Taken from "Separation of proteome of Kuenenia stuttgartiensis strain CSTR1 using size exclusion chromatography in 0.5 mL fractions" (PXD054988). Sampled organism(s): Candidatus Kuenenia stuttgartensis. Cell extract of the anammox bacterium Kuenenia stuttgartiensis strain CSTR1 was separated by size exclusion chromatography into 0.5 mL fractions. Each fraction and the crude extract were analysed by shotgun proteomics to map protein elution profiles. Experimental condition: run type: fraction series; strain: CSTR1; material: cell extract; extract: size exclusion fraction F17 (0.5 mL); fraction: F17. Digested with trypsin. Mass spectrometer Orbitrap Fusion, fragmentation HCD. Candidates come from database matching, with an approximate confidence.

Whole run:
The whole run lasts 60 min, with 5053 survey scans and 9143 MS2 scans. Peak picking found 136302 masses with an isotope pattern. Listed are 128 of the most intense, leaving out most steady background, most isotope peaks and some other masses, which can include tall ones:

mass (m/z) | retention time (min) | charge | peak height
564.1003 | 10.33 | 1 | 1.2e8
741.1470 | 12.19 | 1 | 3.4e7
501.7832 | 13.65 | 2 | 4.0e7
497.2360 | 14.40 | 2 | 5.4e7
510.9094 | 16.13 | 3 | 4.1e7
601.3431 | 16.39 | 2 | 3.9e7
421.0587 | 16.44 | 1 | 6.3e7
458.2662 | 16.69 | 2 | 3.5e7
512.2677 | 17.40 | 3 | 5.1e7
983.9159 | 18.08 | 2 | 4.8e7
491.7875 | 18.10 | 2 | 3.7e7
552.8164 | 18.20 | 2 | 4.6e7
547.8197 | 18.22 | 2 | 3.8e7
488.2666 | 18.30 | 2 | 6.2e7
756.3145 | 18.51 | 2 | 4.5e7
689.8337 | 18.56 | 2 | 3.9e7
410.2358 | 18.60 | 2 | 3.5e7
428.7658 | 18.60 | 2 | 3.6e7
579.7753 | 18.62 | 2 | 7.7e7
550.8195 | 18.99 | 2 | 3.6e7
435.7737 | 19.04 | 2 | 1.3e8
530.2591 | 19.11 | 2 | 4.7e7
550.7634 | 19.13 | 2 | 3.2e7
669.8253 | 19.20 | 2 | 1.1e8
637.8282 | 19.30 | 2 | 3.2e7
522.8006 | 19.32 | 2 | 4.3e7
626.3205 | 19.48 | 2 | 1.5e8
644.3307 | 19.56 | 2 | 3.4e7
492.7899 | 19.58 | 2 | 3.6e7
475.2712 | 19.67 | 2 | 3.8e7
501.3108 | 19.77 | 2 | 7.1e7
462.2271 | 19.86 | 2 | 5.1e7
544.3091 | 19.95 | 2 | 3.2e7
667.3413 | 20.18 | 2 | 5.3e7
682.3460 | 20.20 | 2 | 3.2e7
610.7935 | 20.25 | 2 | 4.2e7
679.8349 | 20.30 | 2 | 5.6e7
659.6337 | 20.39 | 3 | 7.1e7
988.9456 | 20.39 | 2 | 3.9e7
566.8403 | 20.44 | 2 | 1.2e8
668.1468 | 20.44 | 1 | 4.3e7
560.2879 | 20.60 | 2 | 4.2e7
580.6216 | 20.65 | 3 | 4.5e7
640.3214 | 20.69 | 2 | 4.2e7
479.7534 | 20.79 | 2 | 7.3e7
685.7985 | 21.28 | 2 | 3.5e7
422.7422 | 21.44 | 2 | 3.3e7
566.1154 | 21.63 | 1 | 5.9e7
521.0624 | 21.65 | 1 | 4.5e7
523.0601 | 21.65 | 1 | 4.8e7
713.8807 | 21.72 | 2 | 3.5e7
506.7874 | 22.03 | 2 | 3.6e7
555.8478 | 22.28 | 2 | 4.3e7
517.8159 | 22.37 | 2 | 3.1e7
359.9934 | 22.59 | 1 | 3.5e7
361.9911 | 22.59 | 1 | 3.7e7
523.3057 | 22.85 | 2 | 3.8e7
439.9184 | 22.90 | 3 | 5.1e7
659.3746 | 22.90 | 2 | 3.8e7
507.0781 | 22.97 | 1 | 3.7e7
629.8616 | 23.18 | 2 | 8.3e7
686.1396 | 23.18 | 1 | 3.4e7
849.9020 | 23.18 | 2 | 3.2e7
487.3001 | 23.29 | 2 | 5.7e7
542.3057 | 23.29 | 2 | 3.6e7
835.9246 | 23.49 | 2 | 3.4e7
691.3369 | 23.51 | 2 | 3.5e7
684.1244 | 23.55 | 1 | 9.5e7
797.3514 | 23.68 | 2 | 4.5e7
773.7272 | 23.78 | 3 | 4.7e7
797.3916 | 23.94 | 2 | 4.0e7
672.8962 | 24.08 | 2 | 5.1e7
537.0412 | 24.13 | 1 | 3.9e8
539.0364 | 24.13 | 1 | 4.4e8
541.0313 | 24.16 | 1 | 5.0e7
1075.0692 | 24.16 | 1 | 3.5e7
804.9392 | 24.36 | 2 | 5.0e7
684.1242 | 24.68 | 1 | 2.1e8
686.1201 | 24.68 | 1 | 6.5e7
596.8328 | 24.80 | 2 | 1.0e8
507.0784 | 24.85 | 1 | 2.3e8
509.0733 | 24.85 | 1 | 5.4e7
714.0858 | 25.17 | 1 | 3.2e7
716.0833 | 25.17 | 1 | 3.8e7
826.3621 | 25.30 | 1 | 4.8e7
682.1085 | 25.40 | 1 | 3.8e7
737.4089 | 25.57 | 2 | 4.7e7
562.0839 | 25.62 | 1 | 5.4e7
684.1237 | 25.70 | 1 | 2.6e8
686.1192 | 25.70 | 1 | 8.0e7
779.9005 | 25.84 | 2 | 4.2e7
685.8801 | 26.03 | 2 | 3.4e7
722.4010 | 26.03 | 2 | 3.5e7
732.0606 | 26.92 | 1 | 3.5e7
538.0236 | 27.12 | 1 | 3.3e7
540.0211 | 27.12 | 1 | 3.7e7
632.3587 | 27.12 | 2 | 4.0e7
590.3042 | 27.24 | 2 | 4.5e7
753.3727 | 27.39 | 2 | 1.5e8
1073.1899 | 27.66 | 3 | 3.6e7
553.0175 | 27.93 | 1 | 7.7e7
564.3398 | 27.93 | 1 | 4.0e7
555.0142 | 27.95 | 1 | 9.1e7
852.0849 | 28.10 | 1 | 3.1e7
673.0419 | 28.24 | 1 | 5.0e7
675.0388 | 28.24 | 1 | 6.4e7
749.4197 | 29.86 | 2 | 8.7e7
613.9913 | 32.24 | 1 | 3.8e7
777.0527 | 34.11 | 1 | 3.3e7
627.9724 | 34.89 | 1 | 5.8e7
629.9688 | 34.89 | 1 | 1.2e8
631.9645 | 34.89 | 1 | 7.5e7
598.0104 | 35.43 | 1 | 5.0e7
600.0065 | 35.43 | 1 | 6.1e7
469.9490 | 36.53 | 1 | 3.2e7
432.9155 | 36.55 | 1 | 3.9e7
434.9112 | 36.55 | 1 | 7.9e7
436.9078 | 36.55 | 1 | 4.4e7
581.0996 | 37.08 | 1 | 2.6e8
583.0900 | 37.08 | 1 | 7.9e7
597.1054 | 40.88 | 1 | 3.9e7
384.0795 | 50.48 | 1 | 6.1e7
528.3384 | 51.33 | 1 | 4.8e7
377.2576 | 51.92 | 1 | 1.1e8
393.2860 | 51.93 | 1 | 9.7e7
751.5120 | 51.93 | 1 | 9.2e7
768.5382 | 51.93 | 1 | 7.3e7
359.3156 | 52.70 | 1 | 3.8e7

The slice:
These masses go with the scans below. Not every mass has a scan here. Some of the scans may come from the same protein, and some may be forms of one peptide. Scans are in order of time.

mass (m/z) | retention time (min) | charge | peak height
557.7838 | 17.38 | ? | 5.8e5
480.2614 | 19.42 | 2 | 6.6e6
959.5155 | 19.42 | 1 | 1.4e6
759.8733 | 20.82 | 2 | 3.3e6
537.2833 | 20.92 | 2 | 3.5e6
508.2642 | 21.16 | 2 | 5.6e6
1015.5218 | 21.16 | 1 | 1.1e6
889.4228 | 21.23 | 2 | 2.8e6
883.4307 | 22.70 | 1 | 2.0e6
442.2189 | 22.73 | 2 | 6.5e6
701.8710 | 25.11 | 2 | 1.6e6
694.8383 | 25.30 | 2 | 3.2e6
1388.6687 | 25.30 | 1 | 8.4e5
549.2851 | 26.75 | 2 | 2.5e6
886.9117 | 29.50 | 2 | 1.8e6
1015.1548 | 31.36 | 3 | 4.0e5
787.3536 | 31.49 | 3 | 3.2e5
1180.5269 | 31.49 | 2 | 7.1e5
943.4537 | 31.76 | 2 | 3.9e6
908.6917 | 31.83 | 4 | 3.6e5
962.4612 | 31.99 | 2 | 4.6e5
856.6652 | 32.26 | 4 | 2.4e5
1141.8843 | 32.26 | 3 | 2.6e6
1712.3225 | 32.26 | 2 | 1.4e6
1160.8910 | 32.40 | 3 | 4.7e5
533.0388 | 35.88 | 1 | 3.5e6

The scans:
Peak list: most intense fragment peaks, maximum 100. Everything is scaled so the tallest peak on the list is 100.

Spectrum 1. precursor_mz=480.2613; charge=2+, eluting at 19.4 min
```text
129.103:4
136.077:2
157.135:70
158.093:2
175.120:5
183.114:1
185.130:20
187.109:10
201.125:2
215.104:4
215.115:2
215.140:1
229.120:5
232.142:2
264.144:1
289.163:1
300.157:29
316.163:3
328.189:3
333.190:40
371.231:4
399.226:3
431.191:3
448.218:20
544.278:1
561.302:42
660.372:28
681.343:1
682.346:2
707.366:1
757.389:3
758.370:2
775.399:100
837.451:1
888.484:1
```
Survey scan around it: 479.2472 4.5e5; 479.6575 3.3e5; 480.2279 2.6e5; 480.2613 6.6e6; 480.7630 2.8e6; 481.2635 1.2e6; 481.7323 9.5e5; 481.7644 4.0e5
Rank 1: AIDVIDTGR, 99%
Source protein: Hydrazine synthase subunit beta (kuste2859, Q1Q0T4, Kuenenia stuttgartiensis)
Fragment matches: 157.135 a2, 158.093 y1-NH3, 175.120 y1, 185.130 b2, 187.109 int(DV-CO), 201.125 int(ID-CO), 215.104 int(DV), 215.115 y2-NH3, 229.120 int(ID), 232.142 y2, 300.157 b3, 316.163 y3-NH3, 328.189 int(IDV), 333.190 y3, 371.231 a4, 399.226 b4, 431.191 y4-NH3, 448.218 y4, 544.278 y5-NH3, 561.302 y5, 660.372 y6, 757.389 y7-H2O, 758.370 y7-NH3, 775.399 y7, 888.484 y8

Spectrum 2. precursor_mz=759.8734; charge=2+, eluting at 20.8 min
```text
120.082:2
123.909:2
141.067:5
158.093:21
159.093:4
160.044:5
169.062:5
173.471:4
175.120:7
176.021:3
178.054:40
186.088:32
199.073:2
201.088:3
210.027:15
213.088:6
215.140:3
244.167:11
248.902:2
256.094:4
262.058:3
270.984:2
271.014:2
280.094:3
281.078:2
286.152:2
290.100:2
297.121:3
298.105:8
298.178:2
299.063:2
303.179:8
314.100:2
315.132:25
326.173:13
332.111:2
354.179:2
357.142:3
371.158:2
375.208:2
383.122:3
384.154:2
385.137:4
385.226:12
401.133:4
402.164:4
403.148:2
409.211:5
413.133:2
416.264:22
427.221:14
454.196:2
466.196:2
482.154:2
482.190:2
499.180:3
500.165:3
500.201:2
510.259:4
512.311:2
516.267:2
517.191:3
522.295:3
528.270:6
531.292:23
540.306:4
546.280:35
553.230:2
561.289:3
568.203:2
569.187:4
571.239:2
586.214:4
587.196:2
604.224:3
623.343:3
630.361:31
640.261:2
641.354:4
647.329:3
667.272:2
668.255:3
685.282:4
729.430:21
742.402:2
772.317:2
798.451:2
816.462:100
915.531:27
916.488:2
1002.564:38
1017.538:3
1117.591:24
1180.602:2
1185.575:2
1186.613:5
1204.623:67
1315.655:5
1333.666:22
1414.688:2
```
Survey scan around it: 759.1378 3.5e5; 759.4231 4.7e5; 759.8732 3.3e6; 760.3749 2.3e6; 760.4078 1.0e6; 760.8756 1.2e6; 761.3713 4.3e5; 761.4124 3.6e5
Rank 1: NAESDSVSVVDIQR, 99%
Source protein: Hydrazine synthase subunit beta (kuste2859, Q1Q0T4, Kuenenia stuttgartiensis)
Fragment matches: 158.093 a2, 169.062 b2-NH3, 175.120 y1, 186.088 b2, 201.088 int(AE), 286.152 y2-NH3, 290.100 int(SDS), 297.121 b3-H2O, 298.105 b3-NH3, 303.179 y2, 314.100 int(ESD-H2O), 315.132 b3, 332.111 int(ESD), 384.154 b4-H2O, 385.137 b4-NH3, 402.164 b4, 403.148 int(AESD), 416.264 y3, 499.180 b5-H2O, 500.165 b5-NH3, 517.191 b5, 531.292 y4, 586.214 b6-H2O, 587.196 b6-NH3, 604.224 b6, 630.361 y5, 685.282 b7-H2O, 729.430 y6, 772.317 b8-H2O, 798.451 y7-H2O, 816.462 y7, 915.531 y8, 1002.564 y9, 1117.591 y10, 1186.613 y11-H2O, 1204.623 y11, 1315.655 y12-H2O, 1333.666 y12

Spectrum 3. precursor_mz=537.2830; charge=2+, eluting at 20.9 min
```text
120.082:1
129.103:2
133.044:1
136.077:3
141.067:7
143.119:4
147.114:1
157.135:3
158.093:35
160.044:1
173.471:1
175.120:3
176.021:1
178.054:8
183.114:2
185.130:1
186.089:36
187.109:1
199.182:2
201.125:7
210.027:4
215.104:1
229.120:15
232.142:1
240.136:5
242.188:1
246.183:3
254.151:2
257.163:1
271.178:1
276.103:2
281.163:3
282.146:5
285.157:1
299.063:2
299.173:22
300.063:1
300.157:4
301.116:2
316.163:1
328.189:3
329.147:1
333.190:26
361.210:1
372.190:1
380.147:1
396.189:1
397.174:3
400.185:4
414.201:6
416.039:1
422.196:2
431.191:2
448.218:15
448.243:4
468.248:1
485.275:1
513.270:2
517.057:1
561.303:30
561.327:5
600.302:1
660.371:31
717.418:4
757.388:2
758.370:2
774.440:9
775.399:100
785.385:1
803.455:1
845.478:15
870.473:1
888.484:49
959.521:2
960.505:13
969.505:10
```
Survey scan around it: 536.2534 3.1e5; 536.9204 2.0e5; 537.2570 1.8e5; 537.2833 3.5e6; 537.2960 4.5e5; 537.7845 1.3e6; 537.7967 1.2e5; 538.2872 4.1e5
Against scan 1, this peptide measures about 114.04 Da heavier. Recurring here: scan 1's y1, y2, y3, y4, y5, y6, y7 and y8. Shifted by that mass: scan 1's b2 to 299.173 (b3 here), b3 to 414.201 (b4 here), b4 to 513.270 (b5 here).
Rank 1: NAIDVIDTGR, 99%
Source protein: Hydrazine synthase subunit beta (kuste2859, Q1Q0T4, Kuenenia stuttgartiensis)
Fragment matches: 157.135 int(AI-CO), 158.093 a2, 175.120 y1, 185.130 int(AI), 186.089 b2, 187.109 int(DV-CO), 201.125 int(ID-CO), 215.104 int(DV), 229.120 int(ID), 232.142 y2, 271.178 a3, 281.163 b3-H2O, 282.146 b3-NH3, 299.173 b3, 300.157 int(AID), 316.163 y3-NH3, 328.189 int(IDV), 333.190 y3, 396.189 b4-H2O, 397.174 b4-NH3, 414.201 b4, 431.191 y4-NH3, 448.218 y4, 485.275 a5, 513.270 b5, 561.303 y5, 660.371 y6, 757.388 y7-H2O, 758.370 y7-NH3, 775.399 y7, 870.473 y8-H2O, 888.484 y8, 959.521 y9

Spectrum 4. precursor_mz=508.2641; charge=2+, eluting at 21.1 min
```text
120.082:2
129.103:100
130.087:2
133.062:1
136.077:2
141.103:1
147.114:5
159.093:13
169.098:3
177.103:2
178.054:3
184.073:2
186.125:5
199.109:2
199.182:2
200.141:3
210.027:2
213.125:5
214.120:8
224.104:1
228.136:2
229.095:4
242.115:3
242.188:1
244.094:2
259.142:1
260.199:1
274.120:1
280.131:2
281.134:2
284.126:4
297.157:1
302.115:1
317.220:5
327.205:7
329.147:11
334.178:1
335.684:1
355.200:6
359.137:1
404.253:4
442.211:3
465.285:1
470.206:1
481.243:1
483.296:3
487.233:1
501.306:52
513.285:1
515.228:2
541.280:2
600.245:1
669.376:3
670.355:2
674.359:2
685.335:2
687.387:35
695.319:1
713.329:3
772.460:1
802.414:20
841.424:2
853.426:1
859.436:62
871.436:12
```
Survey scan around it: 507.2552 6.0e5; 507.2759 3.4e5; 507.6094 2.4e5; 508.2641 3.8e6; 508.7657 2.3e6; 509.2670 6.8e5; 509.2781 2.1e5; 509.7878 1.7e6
Rank 1: (cam)-VGDWPSGIK, 85%
Source protein: Hydrazine synthase subunit beta (kuste2859, Q1Q0T4, Kuenenia stuttgartiensis)
Fragment matches: 129.103 a1, 130.087 y1-NH3, 147.114 y1, 159.093 imm(W), 186.125 a2, 214.120 b2, 224.104 int(PSG-H2O), 242.115 int(PSG), 242.188 y2-H2O, 260.199 y2, 274.120 int(DW-CO), 302.115 int(DW), 317.220 y3, 329.147 b3, 335.684 y6-NH3^2+, 355.200 int(PSGI), 359.137 int(GDW), 404.253 y4, 483.296 y5-H2O, 487.233 a4, 501.306 y5, 515.228 b4, 669.376 y6-H2O, 670.355 y6-NH3, 687.387 y6, 802.414 y7, 841.424 y8-H2O, 859.436 y8

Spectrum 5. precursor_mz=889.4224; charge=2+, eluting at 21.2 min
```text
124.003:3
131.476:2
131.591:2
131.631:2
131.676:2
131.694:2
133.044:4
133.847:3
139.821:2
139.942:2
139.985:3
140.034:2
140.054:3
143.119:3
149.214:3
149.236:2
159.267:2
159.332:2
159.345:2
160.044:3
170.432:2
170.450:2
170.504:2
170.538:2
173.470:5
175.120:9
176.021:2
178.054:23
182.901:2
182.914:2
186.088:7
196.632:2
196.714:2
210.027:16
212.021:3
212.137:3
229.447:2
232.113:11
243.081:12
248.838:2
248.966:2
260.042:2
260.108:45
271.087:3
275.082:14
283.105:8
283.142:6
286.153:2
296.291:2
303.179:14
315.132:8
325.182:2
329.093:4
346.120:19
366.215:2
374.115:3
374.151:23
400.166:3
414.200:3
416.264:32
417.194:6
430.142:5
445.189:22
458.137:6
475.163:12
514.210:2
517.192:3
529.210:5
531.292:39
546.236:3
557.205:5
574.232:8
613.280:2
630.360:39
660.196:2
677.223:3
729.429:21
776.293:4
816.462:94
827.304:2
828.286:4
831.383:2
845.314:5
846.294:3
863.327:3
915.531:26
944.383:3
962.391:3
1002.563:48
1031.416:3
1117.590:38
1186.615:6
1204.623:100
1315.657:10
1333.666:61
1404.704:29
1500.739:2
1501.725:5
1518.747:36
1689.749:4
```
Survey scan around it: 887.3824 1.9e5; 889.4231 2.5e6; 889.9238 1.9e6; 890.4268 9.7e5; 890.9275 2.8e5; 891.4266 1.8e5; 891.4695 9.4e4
Relative to scan 2, the neutral mass is about 259.10 Da heavier. Shared peaks include that scan's y5, y6, y7, y8, y9, y10, y11 and y12. Shifted by that mass: scan 2's b2 to 445.189 (b4 here), b3 to 574.232 (b5 here), b5 to 776.293 (b7 here), b6 to 863.327 (b8 here).
Rank 1: VC(cam)NAESDSVSVVDIQR, 99%
Source protein: Hydrazine synthase subunit beta (kuste2859, Q1Q0T4, Kuenenia stuttgartiensis)
Fragment matches: 133.044 imm(C(cam)), 175.120 y1, 186.088 int(NA), 232.113 a2, 260.108 b2, 275.082 int(C(cam)N), 286.153 y2-NH3, 303.179 y2, 315.132 int(NAE), 346.120 int(C(cam)NA), 374.151 b3, 416.264 y3, 417.194 a4, 445.189 b4, 475.163 int(C(cam)NAE), 531.292 y4, 546.236 a5, 557.205 b5-NH3, 574.232 b5, 630.360 y5, 729.429 y6, 776.293 b7, 816.462 y7, 831.383 y15-NH3^2+, 845.314 b8-H2O, 846.294 b8-NH3, 863.327 b8, 915.531 y8, 944.383 b9-H2O, 962.391 b9, 1002.563 y9, 1031.416 b10-H2O, 1117.590 y10, 1186.615 y11-H2O, 1204.623 y11, 1315.657 y12-H2O, 1333.666 y12, 1404.704 y13, 1500.739 y14-H2O, 1501.725 y14-NH3, 1518.747 y14

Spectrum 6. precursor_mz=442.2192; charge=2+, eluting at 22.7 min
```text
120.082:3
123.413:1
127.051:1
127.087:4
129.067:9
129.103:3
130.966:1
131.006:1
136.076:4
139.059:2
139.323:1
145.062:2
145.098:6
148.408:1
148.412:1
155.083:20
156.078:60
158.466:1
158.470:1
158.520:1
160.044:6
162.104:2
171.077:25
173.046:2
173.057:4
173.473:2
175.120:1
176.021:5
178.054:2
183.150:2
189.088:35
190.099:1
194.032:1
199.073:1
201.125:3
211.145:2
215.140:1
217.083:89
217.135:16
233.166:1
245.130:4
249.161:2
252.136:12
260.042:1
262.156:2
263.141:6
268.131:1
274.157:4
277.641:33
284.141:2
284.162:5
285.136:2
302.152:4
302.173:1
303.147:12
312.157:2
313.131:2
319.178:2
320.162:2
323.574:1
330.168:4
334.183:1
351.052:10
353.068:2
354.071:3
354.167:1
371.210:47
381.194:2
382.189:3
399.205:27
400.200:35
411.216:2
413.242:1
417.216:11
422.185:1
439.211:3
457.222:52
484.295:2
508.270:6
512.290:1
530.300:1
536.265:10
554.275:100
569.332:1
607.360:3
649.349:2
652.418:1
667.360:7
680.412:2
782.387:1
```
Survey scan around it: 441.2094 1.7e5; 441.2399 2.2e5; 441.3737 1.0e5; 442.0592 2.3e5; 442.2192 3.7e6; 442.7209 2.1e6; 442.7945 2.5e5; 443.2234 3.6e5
Rank 1: TDLPGPFH, 99%
Source protein: Hydrazine synthase subunit beta (kuste2859, Q1Q0T4, Kuenenia stuttgartiensis)
Fragment matches: 120.082 imm(F), 127.087 int(PG-CO), 155.083 int(PG), 156.078 y1, 183.150 int(LP-CO), 189.088 a2, 199.073 b2-H2O, 211.145 int(LP), 217.083 b2, 217.135 int(PF-CO), 245.130 int(PF), 252.136 int(PGP), 277.641 y5^2+, 285.136 y2-H2O, 302.152 int(GPF), 302.173 a3, 303.147 y2, 312.157 b3-H2O, 330.168 b3, 334.183 y6^2+, 382.189 y3-H2O, 399.205 int(PGPF), 400.200 y3, 439.211 y4-H2O, 457.222 y4, 554.275 y5, 667.360 y6, 782.387 y7

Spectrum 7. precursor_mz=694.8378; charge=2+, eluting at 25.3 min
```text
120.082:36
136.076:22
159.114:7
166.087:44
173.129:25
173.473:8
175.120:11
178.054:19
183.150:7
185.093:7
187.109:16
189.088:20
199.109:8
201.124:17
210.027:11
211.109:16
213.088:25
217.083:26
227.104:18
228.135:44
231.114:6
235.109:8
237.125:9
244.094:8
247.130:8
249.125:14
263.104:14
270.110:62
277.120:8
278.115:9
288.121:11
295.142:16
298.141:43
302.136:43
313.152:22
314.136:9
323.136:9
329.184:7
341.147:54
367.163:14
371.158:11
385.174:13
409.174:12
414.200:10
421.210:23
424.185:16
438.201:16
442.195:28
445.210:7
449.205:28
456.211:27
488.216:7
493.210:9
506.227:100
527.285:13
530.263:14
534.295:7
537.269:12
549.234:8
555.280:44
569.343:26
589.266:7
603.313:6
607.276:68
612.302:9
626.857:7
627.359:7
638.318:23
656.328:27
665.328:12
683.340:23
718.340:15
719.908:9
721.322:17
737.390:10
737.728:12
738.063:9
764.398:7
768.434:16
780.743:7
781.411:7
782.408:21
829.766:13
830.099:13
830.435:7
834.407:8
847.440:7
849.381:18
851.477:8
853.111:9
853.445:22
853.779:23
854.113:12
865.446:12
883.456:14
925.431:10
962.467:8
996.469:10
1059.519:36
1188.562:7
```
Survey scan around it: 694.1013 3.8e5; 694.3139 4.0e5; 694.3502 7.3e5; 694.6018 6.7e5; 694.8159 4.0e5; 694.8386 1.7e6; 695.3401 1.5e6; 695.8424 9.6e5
Rank 1: VQPEASAVTPDGAF, 99%
Source protein: Hydrazine synthase subunit beta (kuste2859, Q1Q0T4, Kuenenia stuttgartiensis)
Fragment matches: 120.082 imm(F), 166.087 y1, 211.109 b2-NH3, 228.135 b2, 237.125 y2, 244.094 int(DGA), 270.110 int(PDG), 288.121 int(EAS), 298.141 int(PEA), 314.136 int(TPD), 329.184 int(ASAV), 341.147 int(PDGA), 371.158 int(TPDG), 385.174 int(PEAS), 409.174 y4, 456.211 int(PEASA), 488.216 y5-H2O, 506.227 y5, 555.280 int(PEASAV), 589.266 y6-H2O, 607.276 y6, 612.302 b6, 665.328 b7-H2O, 683.340 b7, 764.398 b8-H2O, 782.408 b8, 865.446 b9-H2O, 883.456 b9

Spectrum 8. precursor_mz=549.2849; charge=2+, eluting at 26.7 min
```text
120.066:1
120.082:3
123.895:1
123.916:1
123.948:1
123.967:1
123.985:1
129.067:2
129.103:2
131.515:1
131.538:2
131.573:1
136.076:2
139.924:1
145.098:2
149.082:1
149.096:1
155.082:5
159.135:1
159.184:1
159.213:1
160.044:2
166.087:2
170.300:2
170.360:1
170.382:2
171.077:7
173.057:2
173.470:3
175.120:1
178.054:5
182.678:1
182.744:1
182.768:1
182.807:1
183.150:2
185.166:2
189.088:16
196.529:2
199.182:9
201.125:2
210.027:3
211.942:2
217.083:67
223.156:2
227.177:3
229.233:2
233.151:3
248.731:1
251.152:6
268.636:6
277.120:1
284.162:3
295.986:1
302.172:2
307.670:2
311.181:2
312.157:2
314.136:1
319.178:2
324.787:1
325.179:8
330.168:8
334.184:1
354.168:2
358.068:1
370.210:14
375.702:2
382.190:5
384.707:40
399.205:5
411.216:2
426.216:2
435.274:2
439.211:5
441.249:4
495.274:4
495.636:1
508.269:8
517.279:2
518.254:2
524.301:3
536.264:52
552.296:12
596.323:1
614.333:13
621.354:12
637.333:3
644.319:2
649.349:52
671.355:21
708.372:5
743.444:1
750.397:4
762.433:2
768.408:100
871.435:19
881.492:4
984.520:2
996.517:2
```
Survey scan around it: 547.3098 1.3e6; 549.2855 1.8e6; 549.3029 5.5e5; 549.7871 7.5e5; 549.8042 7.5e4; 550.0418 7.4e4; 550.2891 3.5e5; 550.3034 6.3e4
Compared with scan 6, this peptide measures about 214.13 Da heavier. The peaks in common include scan 6's b2 and b3. Moved by the same mass: that scan's y1 to 370.210 (y3 here), y2 to 517.279 (y4 here), y3 to 614.333 (y5 here), y4 to 671.355 (y6 here), y5 to 768.408 (y7 here).
Rank 1: TDLPGPFHIT, 99%
Source protein: Hydrazine synthase subunit beta (kuste2859, Q1Q0T4, Kuenenia stuttgartiensis)
Fragment matches: 120.066 y1, 120.082 imm(F), 155.082 int(PG), 189.088 a2, 217.083 b2, 223.156 int(HI-CO), 233.151 y2, 251.152 int(HI), 302.172 a3, 307.670 y5^2+, 312.157 b3-H2O, 330.168 b3, 370.210 y3, 375.702 y7-H2O^2+, 382.190 int(PFH), 384.707 y7^2+, 399.205 int(PGPF), 439.211 int(GPFH), 441.249 y8^2+, 495.274 int(PFHI), 517.279 y4, 536.264 int(PGPFH), 596.323 y5-H2O, 614.333 y5, 649.349 int(PGPFHI), 671.355 y6, 750.397 y7-H2O, 768.408 y7, 881.492 y8, 996.517 y9

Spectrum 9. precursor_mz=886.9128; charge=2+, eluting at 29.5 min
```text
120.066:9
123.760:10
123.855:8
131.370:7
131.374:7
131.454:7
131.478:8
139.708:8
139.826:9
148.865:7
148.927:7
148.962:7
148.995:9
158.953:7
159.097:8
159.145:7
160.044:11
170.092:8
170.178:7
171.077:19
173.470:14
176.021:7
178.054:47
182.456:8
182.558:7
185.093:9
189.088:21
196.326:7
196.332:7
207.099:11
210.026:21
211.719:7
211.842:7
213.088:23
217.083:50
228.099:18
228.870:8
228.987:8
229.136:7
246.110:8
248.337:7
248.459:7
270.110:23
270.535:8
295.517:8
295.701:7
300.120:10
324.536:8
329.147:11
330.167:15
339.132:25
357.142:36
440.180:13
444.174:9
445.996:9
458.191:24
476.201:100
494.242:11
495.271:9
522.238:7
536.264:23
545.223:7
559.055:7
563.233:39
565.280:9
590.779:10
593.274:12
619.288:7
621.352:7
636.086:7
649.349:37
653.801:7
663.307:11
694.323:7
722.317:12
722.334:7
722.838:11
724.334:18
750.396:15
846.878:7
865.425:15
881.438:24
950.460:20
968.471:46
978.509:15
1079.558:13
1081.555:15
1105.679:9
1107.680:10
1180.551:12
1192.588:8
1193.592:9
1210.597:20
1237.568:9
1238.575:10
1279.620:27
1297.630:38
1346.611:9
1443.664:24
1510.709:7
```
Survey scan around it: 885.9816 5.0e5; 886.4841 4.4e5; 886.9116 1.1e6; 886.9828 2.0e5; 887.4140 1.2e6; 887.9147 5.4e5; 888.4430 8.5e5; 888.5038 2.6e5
Relative to scan 8, this peptide measures about 675.26 Da heavier. The peaks in common include scan 8's b2, b3 and y1. Moved by the same mass, divided by the ion's charge: scan 8's y6 to 1346.611 (y13 here), y7 to 1443.664 (y14 here), y7^2+ to 722.334 (y14^2+ here).
Rank 1: TDLPGPFHITMSPDGST, 99%
Source protein: Hydrazine synthase subunit beta (kuste2859, Q1Q0T4, Kuenenia stuttgartiensis)
Fragment matches: 120.066 y1, 189.088 a2, 207.099 y2, 217.083 b2, 246.110 y3-H2O, 270.110 int(PDG), 300.120 int(SPD), 330.167 b3, 357.142 int(SPDG), 458.191 y5-H2O, 476.201 y5, 495.271 int(PFHI), 536.264 int(PGPFH), 545.223 y6-H2O, 563.233 y6, 649.349 int(PGPFHI), 722.334 y14^2+, 722.838 y14^2+ isotope, 865.425 b8, 978.509 b9, 1079.558 b10, 1192.588 b11-H2O, 1193.592 b11-H2O isotope, 1210.597 b11, 1279.620 b12-H2O, 1297.630 b12, 1346.611 y13, 1443.664 y14

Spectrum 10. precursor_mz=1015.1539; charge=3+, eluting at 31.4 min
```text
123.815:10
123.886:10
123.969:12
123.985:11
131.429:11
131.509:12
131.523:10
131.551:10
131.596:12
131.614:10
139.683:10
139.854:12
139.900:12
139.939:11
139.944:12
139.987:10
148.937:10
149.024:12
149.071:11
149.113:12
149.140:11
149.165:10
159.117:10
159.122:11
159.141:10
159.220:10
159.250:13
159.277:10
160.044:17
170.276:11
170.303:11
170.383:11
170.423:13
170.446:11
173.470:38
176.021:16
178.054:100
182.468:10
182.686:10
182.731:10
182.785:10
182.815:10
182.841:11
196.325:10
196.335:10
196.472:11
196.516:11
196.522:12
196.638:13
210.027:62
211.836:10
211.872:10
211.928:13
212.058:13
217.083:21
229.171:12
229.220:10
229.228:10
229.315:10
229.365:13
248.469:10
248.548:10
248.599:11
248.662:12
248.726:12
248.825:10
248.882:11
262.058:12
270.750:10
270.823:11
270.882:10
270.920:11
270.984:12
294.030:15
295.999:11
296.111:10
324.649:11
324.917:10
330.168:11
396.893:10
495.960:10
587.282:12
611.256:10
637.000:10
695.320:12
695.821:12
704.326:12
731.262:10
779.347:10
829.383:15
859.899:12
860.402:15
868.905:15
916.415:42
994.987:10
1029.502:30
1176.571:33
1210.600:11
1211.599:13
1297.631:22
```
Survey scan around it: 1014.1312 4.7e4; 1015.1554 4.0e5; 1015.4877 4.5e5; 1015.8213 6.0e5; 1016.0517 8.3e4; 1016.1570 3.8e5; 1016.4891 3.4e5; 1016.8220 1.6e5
Compared with scan 9, the neutral mass is about 1270.63 Da heavier. Shared peaks include scan 9's b2, b3, b11 and b12.
Rank 1: TDLPGPFHITMSPDGSTLFISNQSGHSVT, 90%
Source protein: Hydrazine synthase subunit beta (kuste2859, Q1Q0T4, Kuenenia stuttgartiensis)
Fragment matches: 217.083 b2, 330.168 b3, 587.282 y6, 829.383 y8, 868.905 b17-H2O^2+, 916.415 y9, 1029.502 y10, 1176.571 y11, 1210.600 b11, 1211.599 b11 isotope, 1297.631 b12

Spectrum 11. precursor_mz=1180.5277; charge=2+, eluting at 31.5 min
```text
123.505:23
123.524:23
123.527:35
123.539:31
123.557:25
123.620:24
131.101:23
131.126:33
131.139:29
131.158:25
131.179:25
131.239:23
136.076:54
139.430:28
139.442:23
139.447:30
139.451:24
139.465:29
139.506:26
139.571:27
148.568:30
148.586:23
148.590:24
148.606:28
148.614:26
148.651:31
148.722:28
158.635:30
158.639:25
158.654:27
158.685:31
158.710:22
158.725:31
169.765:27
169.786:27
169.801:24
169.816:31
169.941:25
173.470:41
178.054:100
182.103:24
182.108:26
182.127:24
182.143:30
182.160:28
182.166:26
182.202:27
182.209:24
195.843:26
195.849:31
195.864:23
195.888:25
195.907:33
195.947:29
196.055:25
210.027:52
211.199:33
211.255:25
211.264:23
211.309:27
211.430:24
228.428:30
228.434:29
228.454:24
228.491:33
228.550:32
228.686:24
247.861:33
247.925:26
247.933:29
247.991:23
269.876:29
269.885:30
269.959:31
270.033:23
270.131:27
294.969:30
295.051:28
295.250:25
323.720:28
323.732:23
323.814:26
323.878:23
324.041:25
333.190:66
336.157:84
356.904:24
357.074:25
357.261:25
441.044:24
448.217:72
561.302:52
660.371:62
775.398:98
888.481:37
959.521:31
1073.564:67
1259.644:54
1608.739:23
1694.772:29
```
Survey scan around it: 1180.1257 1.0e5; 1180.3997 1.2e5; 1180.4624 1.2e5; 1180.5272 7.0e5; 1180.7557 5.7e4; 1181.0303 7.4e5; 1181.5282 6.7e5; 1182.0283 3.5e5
Relative to scan 3, the neutral mass is about 1286.49 Da heavier. Recurring here: scan 3's y3, y4, y5, y6, y7, y8 and y9.
Rank 1: TAYVAC(cam)SGC(cam)MWNAIDVIDTGR, 99%
Source protein: Hydrazine synthase subunit beta (kuste2859, Q1Q0T4, Kuenenia stuttgartiensis)
Fragment matches: 136.076 imm(Y), 333.190 y3, 336.157 b3, 448.217 y4, 561.302 y5, 660.371 y6, 775.398 y7, 888.481 y8, 959.521 y9, 1073.564 y10, 1259.644 y11, 1694.772 y15

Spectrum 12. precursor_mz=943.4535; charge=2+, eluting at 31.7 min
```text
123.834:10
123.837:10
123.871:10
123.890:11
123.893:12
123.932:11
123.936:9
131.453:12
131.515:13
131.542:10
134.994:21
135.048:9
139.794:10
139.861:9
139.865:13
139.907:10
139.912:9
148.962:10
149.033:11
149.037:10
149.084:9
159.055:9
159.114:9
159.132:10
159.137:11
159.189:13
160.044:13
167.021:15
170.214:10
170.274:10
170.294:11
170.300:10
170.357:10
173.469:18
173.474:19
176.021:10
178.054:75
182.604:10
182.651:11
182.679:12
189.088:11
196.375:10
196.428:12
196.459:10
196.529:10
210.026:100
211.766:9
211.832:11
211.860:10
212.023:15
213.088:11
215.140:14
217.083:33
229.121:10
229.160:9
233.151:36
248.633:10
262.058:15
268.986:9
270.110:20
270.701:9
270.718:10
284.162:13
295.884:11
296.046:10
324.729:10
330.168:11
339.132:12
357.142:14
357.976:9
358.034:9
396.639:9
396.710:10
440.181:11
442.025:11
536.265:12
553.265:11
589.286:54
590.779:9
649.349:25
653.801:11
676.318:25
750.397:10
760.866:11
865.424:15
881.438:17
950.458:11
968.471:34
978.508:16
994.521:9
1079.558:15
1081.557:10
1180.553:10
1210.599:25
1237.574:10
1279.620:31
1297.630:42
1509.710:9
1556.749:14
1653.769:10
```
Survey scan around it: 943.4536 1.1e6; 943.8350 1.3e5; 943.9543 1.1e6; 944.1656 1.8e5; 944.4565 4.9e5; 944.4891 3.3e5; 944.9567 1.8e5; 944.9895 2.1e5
Compared with scan 9, the neutral mass is about 113.08 Da heavier. Shared peaks include that scan's b2, b3, b8, b9, b10, b11 and b12. Moved by the same mass: scan 9's y1 to 233.151 (y2 here), y5 to 589.286 (y6 here), y6 to 676.318 (y7 here), y14 to 1556.749 (y15 here).
Rank 1: TDLPGPFHITMSPDGSTL, 99%
Source protein: Hydrazine synthase subunit beta (kuste2859, Q1Q0T4, Kuenenia stuttgartiensis)
Fragment matches: 189.088 a2, 215.140 y2-H2O, 217.083 b2, 233.151 y2, 270.110 int(PDG), 330.168 b3, 357.142 int(SPDG), 536.265 int(PGPFH), 589.286 y6, 649.349 int(PGPFHI), 676.318 y7, 865.424 b8, 978.508 b9, 1079.558 b10, 1210.599 b11, 1279.620 b12-H2O, 1297.630 b12, 1509.710 b14, 1556.749 y15, 1653.769 b16

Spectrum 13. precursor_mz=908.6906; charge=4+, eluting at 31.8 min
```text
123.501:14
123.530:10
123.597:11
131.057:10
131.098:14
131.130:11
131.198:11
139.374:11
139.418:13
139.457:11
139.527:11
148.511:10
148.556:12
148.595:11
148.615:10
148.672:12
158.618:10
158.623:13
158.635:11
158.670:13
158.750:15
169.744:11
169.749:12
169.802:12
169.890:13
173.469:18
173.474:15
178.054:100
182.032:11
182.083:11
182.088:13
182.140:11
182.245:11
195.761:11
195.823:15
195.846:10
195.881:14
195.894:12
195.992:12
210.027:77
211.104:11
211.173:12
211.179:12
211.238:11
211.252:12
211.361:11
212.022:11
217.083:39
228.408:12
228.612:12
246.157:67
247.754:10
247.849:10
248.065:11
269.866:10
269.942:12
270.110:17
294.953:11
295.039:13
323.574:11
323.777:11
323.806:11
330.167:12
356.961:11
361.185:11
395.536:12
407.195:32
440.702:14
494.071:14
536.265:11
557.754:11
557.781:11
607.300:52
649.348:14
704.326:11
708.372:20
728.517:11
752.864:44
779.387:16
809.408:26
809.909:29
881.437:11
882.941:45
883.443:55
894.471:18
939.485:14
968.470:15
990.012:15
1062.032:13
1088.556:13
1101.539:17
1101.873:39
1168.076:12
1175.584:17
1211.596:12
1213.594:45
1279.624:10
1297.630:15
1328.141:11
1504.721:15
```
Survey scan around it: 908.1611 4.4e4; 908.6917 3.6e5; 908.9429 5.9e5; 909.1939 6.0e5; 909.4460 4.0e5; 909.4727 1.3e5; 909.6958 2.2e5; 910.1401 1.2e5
Compared with scan 10, this peptide measures about 588.29 Da heavier. The peaks in common include scan 10's b2, b3 and b12. Moved by the same mass: that scan's y6 to 1175.584 (y11 here), y9 to 1504.721 (y14 here).
Rank 1: TDLPGPFHITMSPDGSTLFISNQSGHSVTFVDAR, 90%
Source protein: Hydrazine synthase subunit beta (kuste2859, Q1Q0T4, Kuenenia stuttgartiensis)
Fragment matches: 217.083 b2, 246.157 y2, 270.110 int(PDG), 330.167 b3, 361.185 y3, 536.265 y10-NH3^2+, 649.348 int(PGPFHI), 708.372 y6, 752.864 y14^2+, 809.408 y15^2+, 809.909 y15^2+ isotope, 882.941 y16^2+, 883.443 y16^2+ isotope, 894.471 y8, 939.485 y17^2+, 990.012 y18^2+, 1062.032 y20^2+, 1088.556 y10, 1101.539 y31^3+, 1101.873 y31^3+ isotope, 1168.076 y22^2+, 1175.584 y11, 1211.596 y23^2+, 1279.624 b12-H2O, 1297.630 b12, 1504.721 y14

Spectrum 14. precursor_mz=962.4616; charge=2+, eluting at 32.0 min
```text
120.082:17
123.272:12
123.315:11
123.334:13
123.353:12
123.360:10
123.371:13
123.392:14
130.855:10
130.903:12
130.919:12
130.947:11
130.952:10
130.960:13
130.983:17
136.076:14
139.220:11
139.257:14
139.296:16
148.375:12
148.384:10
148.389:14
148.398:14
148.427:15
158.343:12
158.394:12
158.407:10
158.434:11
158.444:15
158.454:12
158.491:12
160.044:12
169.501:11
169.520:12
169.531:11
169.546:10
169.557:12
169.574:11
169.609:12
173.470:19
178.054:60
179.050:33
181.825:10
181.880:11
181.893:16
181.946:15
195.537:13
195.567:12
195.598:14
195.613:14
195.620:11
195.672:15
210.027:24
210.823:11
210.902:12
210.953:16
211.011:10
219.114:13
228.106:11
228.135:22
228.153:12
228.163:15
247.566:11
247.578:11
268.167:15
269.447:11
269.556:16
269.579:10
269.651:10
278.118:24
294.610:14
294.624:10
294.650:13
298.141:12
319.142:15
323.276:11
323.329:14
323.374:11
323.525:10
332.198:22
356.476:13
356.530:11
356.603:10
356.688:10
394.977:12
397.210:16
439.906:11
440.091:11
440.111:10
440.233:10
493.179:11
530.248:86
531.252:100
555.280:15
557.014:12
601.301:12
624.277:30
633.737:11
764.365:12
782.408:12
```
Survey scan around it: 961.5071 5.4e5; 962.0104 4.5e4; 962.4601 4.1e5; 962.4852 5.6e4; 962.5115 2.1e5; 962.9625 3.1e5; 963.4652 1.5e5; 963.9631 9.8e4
Rank 1: VQPEASAVTPDGAFLYVC(cam), 50%
Source protein: Hydrazine synthase subunit beta (kuste2859, Q1Q0T4, Kuenenia stuttgartiensis), if the peptide is right
Fragment matches: 120.082 imm(F), 136.076 imm(Y), 179.050 y1, 228.135 b2, 278.118 y2, 782.408 b8

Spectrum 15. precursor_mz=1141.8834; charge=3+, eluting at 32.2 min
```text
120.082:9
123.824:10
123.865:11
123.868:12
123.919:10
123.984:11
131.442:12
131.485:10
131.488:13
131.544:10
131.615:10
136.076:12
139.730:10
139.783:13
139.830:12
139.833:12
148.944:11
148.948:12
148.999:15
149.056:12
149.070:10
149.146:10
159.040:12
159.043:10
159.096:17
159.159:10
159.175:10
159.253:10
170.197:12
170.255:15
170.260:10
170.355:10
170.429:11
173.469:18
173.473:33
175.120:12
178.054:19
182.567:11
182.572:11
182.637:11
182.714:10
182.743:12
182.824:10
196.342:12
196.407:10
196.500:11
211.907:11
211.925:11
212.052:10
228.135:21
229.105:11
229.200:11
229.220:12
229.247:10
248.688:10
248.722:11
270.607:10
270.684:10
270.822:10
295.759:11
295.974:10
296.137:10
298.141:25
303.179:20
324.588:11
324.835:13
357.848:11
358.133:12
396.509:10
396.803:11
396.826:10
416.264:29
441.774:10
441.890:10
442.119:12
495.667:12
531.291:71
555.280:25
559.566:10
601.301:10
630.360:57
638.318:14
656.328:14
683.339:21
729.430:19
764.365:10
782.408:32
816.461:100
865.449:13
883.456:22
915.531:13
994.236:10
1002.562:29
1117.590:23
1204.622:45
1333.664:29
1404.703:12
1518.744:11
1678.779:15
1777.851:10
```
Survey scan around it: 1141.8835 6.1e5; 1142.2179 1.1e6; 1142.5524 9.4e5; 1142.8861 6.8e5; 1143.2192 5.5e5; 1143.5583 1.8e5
Relative to scan 5, this peptide measures about 1645.80 Da heavier. Recurring here: scan 5's y7, y8, y9, y10, y11, y12, y13 and y14.
Rank 1: VQPEASAVTPDGAFLYVC(cam)NAESDSVSVVDIQR, 99%
Source protein: Hydrazine synthase subunit beta (kuste2859, Q1Q0T4, Kuenenia stuttgartiensis)
Fragment matches: 120.082 imm(F), 136.076 imm(Y), 175.120 y1, 228.135 b2, 298.141 int(PEA), 303.179 y2, 416.264 y3, 531.291 y4, 555.280 int(PEASAV), 601.301 int(PDGAFL), 630.360 y5, 683.339 b7, 729.430 y6, 782.408 b8, 816.461 y7, 865.449 b9-H2O, 883.456 b9, 915.531 y8, 1002.562 y9, 1117.590 y10, 1204.622 y11, 1333.664 y12, 1404.703 y13, 1518.744 y14, 1678.779 y15, 1777.851 y16

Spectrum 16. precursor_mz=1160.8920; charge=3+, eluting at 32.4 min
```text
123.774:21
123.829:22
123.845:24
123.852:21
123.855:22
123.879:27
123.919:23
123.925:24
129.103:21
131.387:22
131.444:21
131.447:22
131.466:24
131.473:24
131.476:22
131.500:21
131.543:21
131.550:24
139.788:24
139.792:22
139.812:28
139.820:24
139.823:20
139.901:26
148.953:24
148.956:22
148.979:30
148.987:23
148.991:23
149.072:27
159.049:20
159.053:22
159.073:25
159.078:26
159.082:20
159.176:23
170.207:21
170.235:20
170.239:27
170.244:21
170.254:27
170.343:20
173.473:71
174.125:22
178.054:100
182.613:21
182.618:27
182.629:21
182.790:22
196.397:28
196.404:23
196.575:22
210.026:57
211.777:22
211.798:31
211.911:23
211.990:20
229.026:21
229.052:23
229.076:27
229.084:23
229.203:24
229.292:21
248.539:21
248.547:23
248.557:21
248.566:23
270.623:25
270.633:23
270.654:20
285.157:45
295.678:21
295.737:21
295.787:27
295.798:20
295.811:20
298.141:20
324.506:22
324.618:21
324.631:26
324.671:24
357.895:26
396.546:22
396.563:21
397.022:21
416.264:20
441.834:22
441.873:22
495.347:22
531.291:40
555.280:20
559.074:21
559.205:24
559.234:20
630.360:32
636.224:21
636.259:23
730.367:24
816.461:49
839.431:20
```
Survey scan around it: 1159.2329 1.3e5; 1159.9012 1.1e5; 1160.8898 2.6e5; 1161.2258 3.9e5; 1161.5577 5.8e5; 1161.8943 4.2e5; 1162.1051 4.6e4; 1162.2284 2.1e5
Rank 1: (cam)-VQPEASAVTPDGAFLYVC(cam)NAESDSVSVVDIQR, 40%
Source protein: Hydrazine synthase subunit beta (kuste2859, Q1Q0T4, Kuenenia stuttgartiensis), if the peptide is right
Fragment matches: 129.103 a1, 285.157 b2, 416.264 y3, 531.291 y4, 630.360 y5, 816.461 y7, 839.431 b8

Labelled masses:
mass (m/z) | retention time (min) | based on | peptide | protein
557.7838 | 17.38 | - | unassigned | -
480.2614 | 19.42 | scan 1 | AIDVIDTGR | kuste2859
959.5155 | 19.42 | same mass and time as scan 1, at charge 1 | AIDVIDTGR | kuste2859
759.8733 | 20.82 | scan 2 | NAESDSVSVVDIQR | kuste2859
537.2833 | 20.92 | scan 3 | NAIDVIDTGR | kuste2859
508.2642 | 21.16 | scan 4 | (cam)-VGDWPSGIK | kuste2859
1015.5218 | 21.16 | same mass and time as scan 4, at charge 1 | (cam)-VGDWPSGIK | kuste2859
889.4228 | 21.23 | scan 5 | VC(cam)NAESDSVSVVDIQR | kuste2859
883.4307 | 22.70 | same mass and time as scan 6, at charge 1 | TDLPGPFH | kuste2859
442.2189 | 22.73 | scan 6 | TDLPGPFH | kuste2859
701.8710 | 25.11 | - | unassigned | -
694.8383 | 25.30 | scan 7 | VQPEASAVTPDGAF | kuste2859
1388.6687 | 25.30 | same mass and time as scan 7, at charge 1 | VQPEASAVTPDGAF | kuste2859
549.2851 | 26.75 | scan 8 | TDLPGPFHIT | kuste2859
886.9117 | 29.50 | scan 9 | TDLPGPFHITMSPDGST | kuste2859
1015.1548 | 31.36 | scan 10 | TDLPGPFHITMSPDGSTLFISNQSGHSVT | kuste2859
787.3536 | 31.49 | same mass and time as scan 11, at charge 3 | TAYVAC(cam)SGC(cam)MWNAIDVIDTGR | kuste2859
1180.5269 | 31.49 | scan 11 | TAYVAC(cam)SGC(cam)MWNAIDVIDTGR | kuste2859
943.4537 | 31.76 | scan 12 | TDLPGPFHITMSPDGSTL | kuste2859
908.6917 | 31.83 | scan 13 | TDLPGPFHITMSPDGSTLFISNQSGHSVTFVDAR | kuste2859
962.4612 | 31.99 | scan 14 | VQPEASAVTPDGAFLYVC(cam) (only a guess) | kuste2859, if the peptide is right
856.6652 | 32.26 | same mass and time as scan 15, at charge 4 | VQPEASAVTPDGAFLYVC(cam)NAESDSVSVVDIQR | kuste2859
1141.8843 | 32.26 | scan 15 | VQPEASAVTPDGAFLYVC(cam)NAESDSVSVVDIQR | kuste2859
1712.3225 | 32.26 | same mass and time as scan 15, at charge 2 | VQPEASAVTPDGAFLYVC(cam)NAESDSVSVVDIQR | kuste2859
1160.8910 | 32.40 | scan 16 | (cam)-VQPEASAVTPDGAFLYVC(cam)NAESDSVSVVDIQR (only a guess) | kuste2859, if the peptide is right
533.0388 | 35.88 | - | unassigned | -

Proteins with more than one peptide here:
- Scans 1, 2, 3, 4, 5, 6, 7, 8, 9, 10, 11, 12, 13 and 15: 14 peptides of Hydrazine synthase subunit beta (kuste2859, Q1Q0T4, Kuenenia stuttgartiensis). These scans cover residues 44-77, 89-120, 129-137 and 144-164 of its 386 residues. Scans 14 and 16 may belong here too.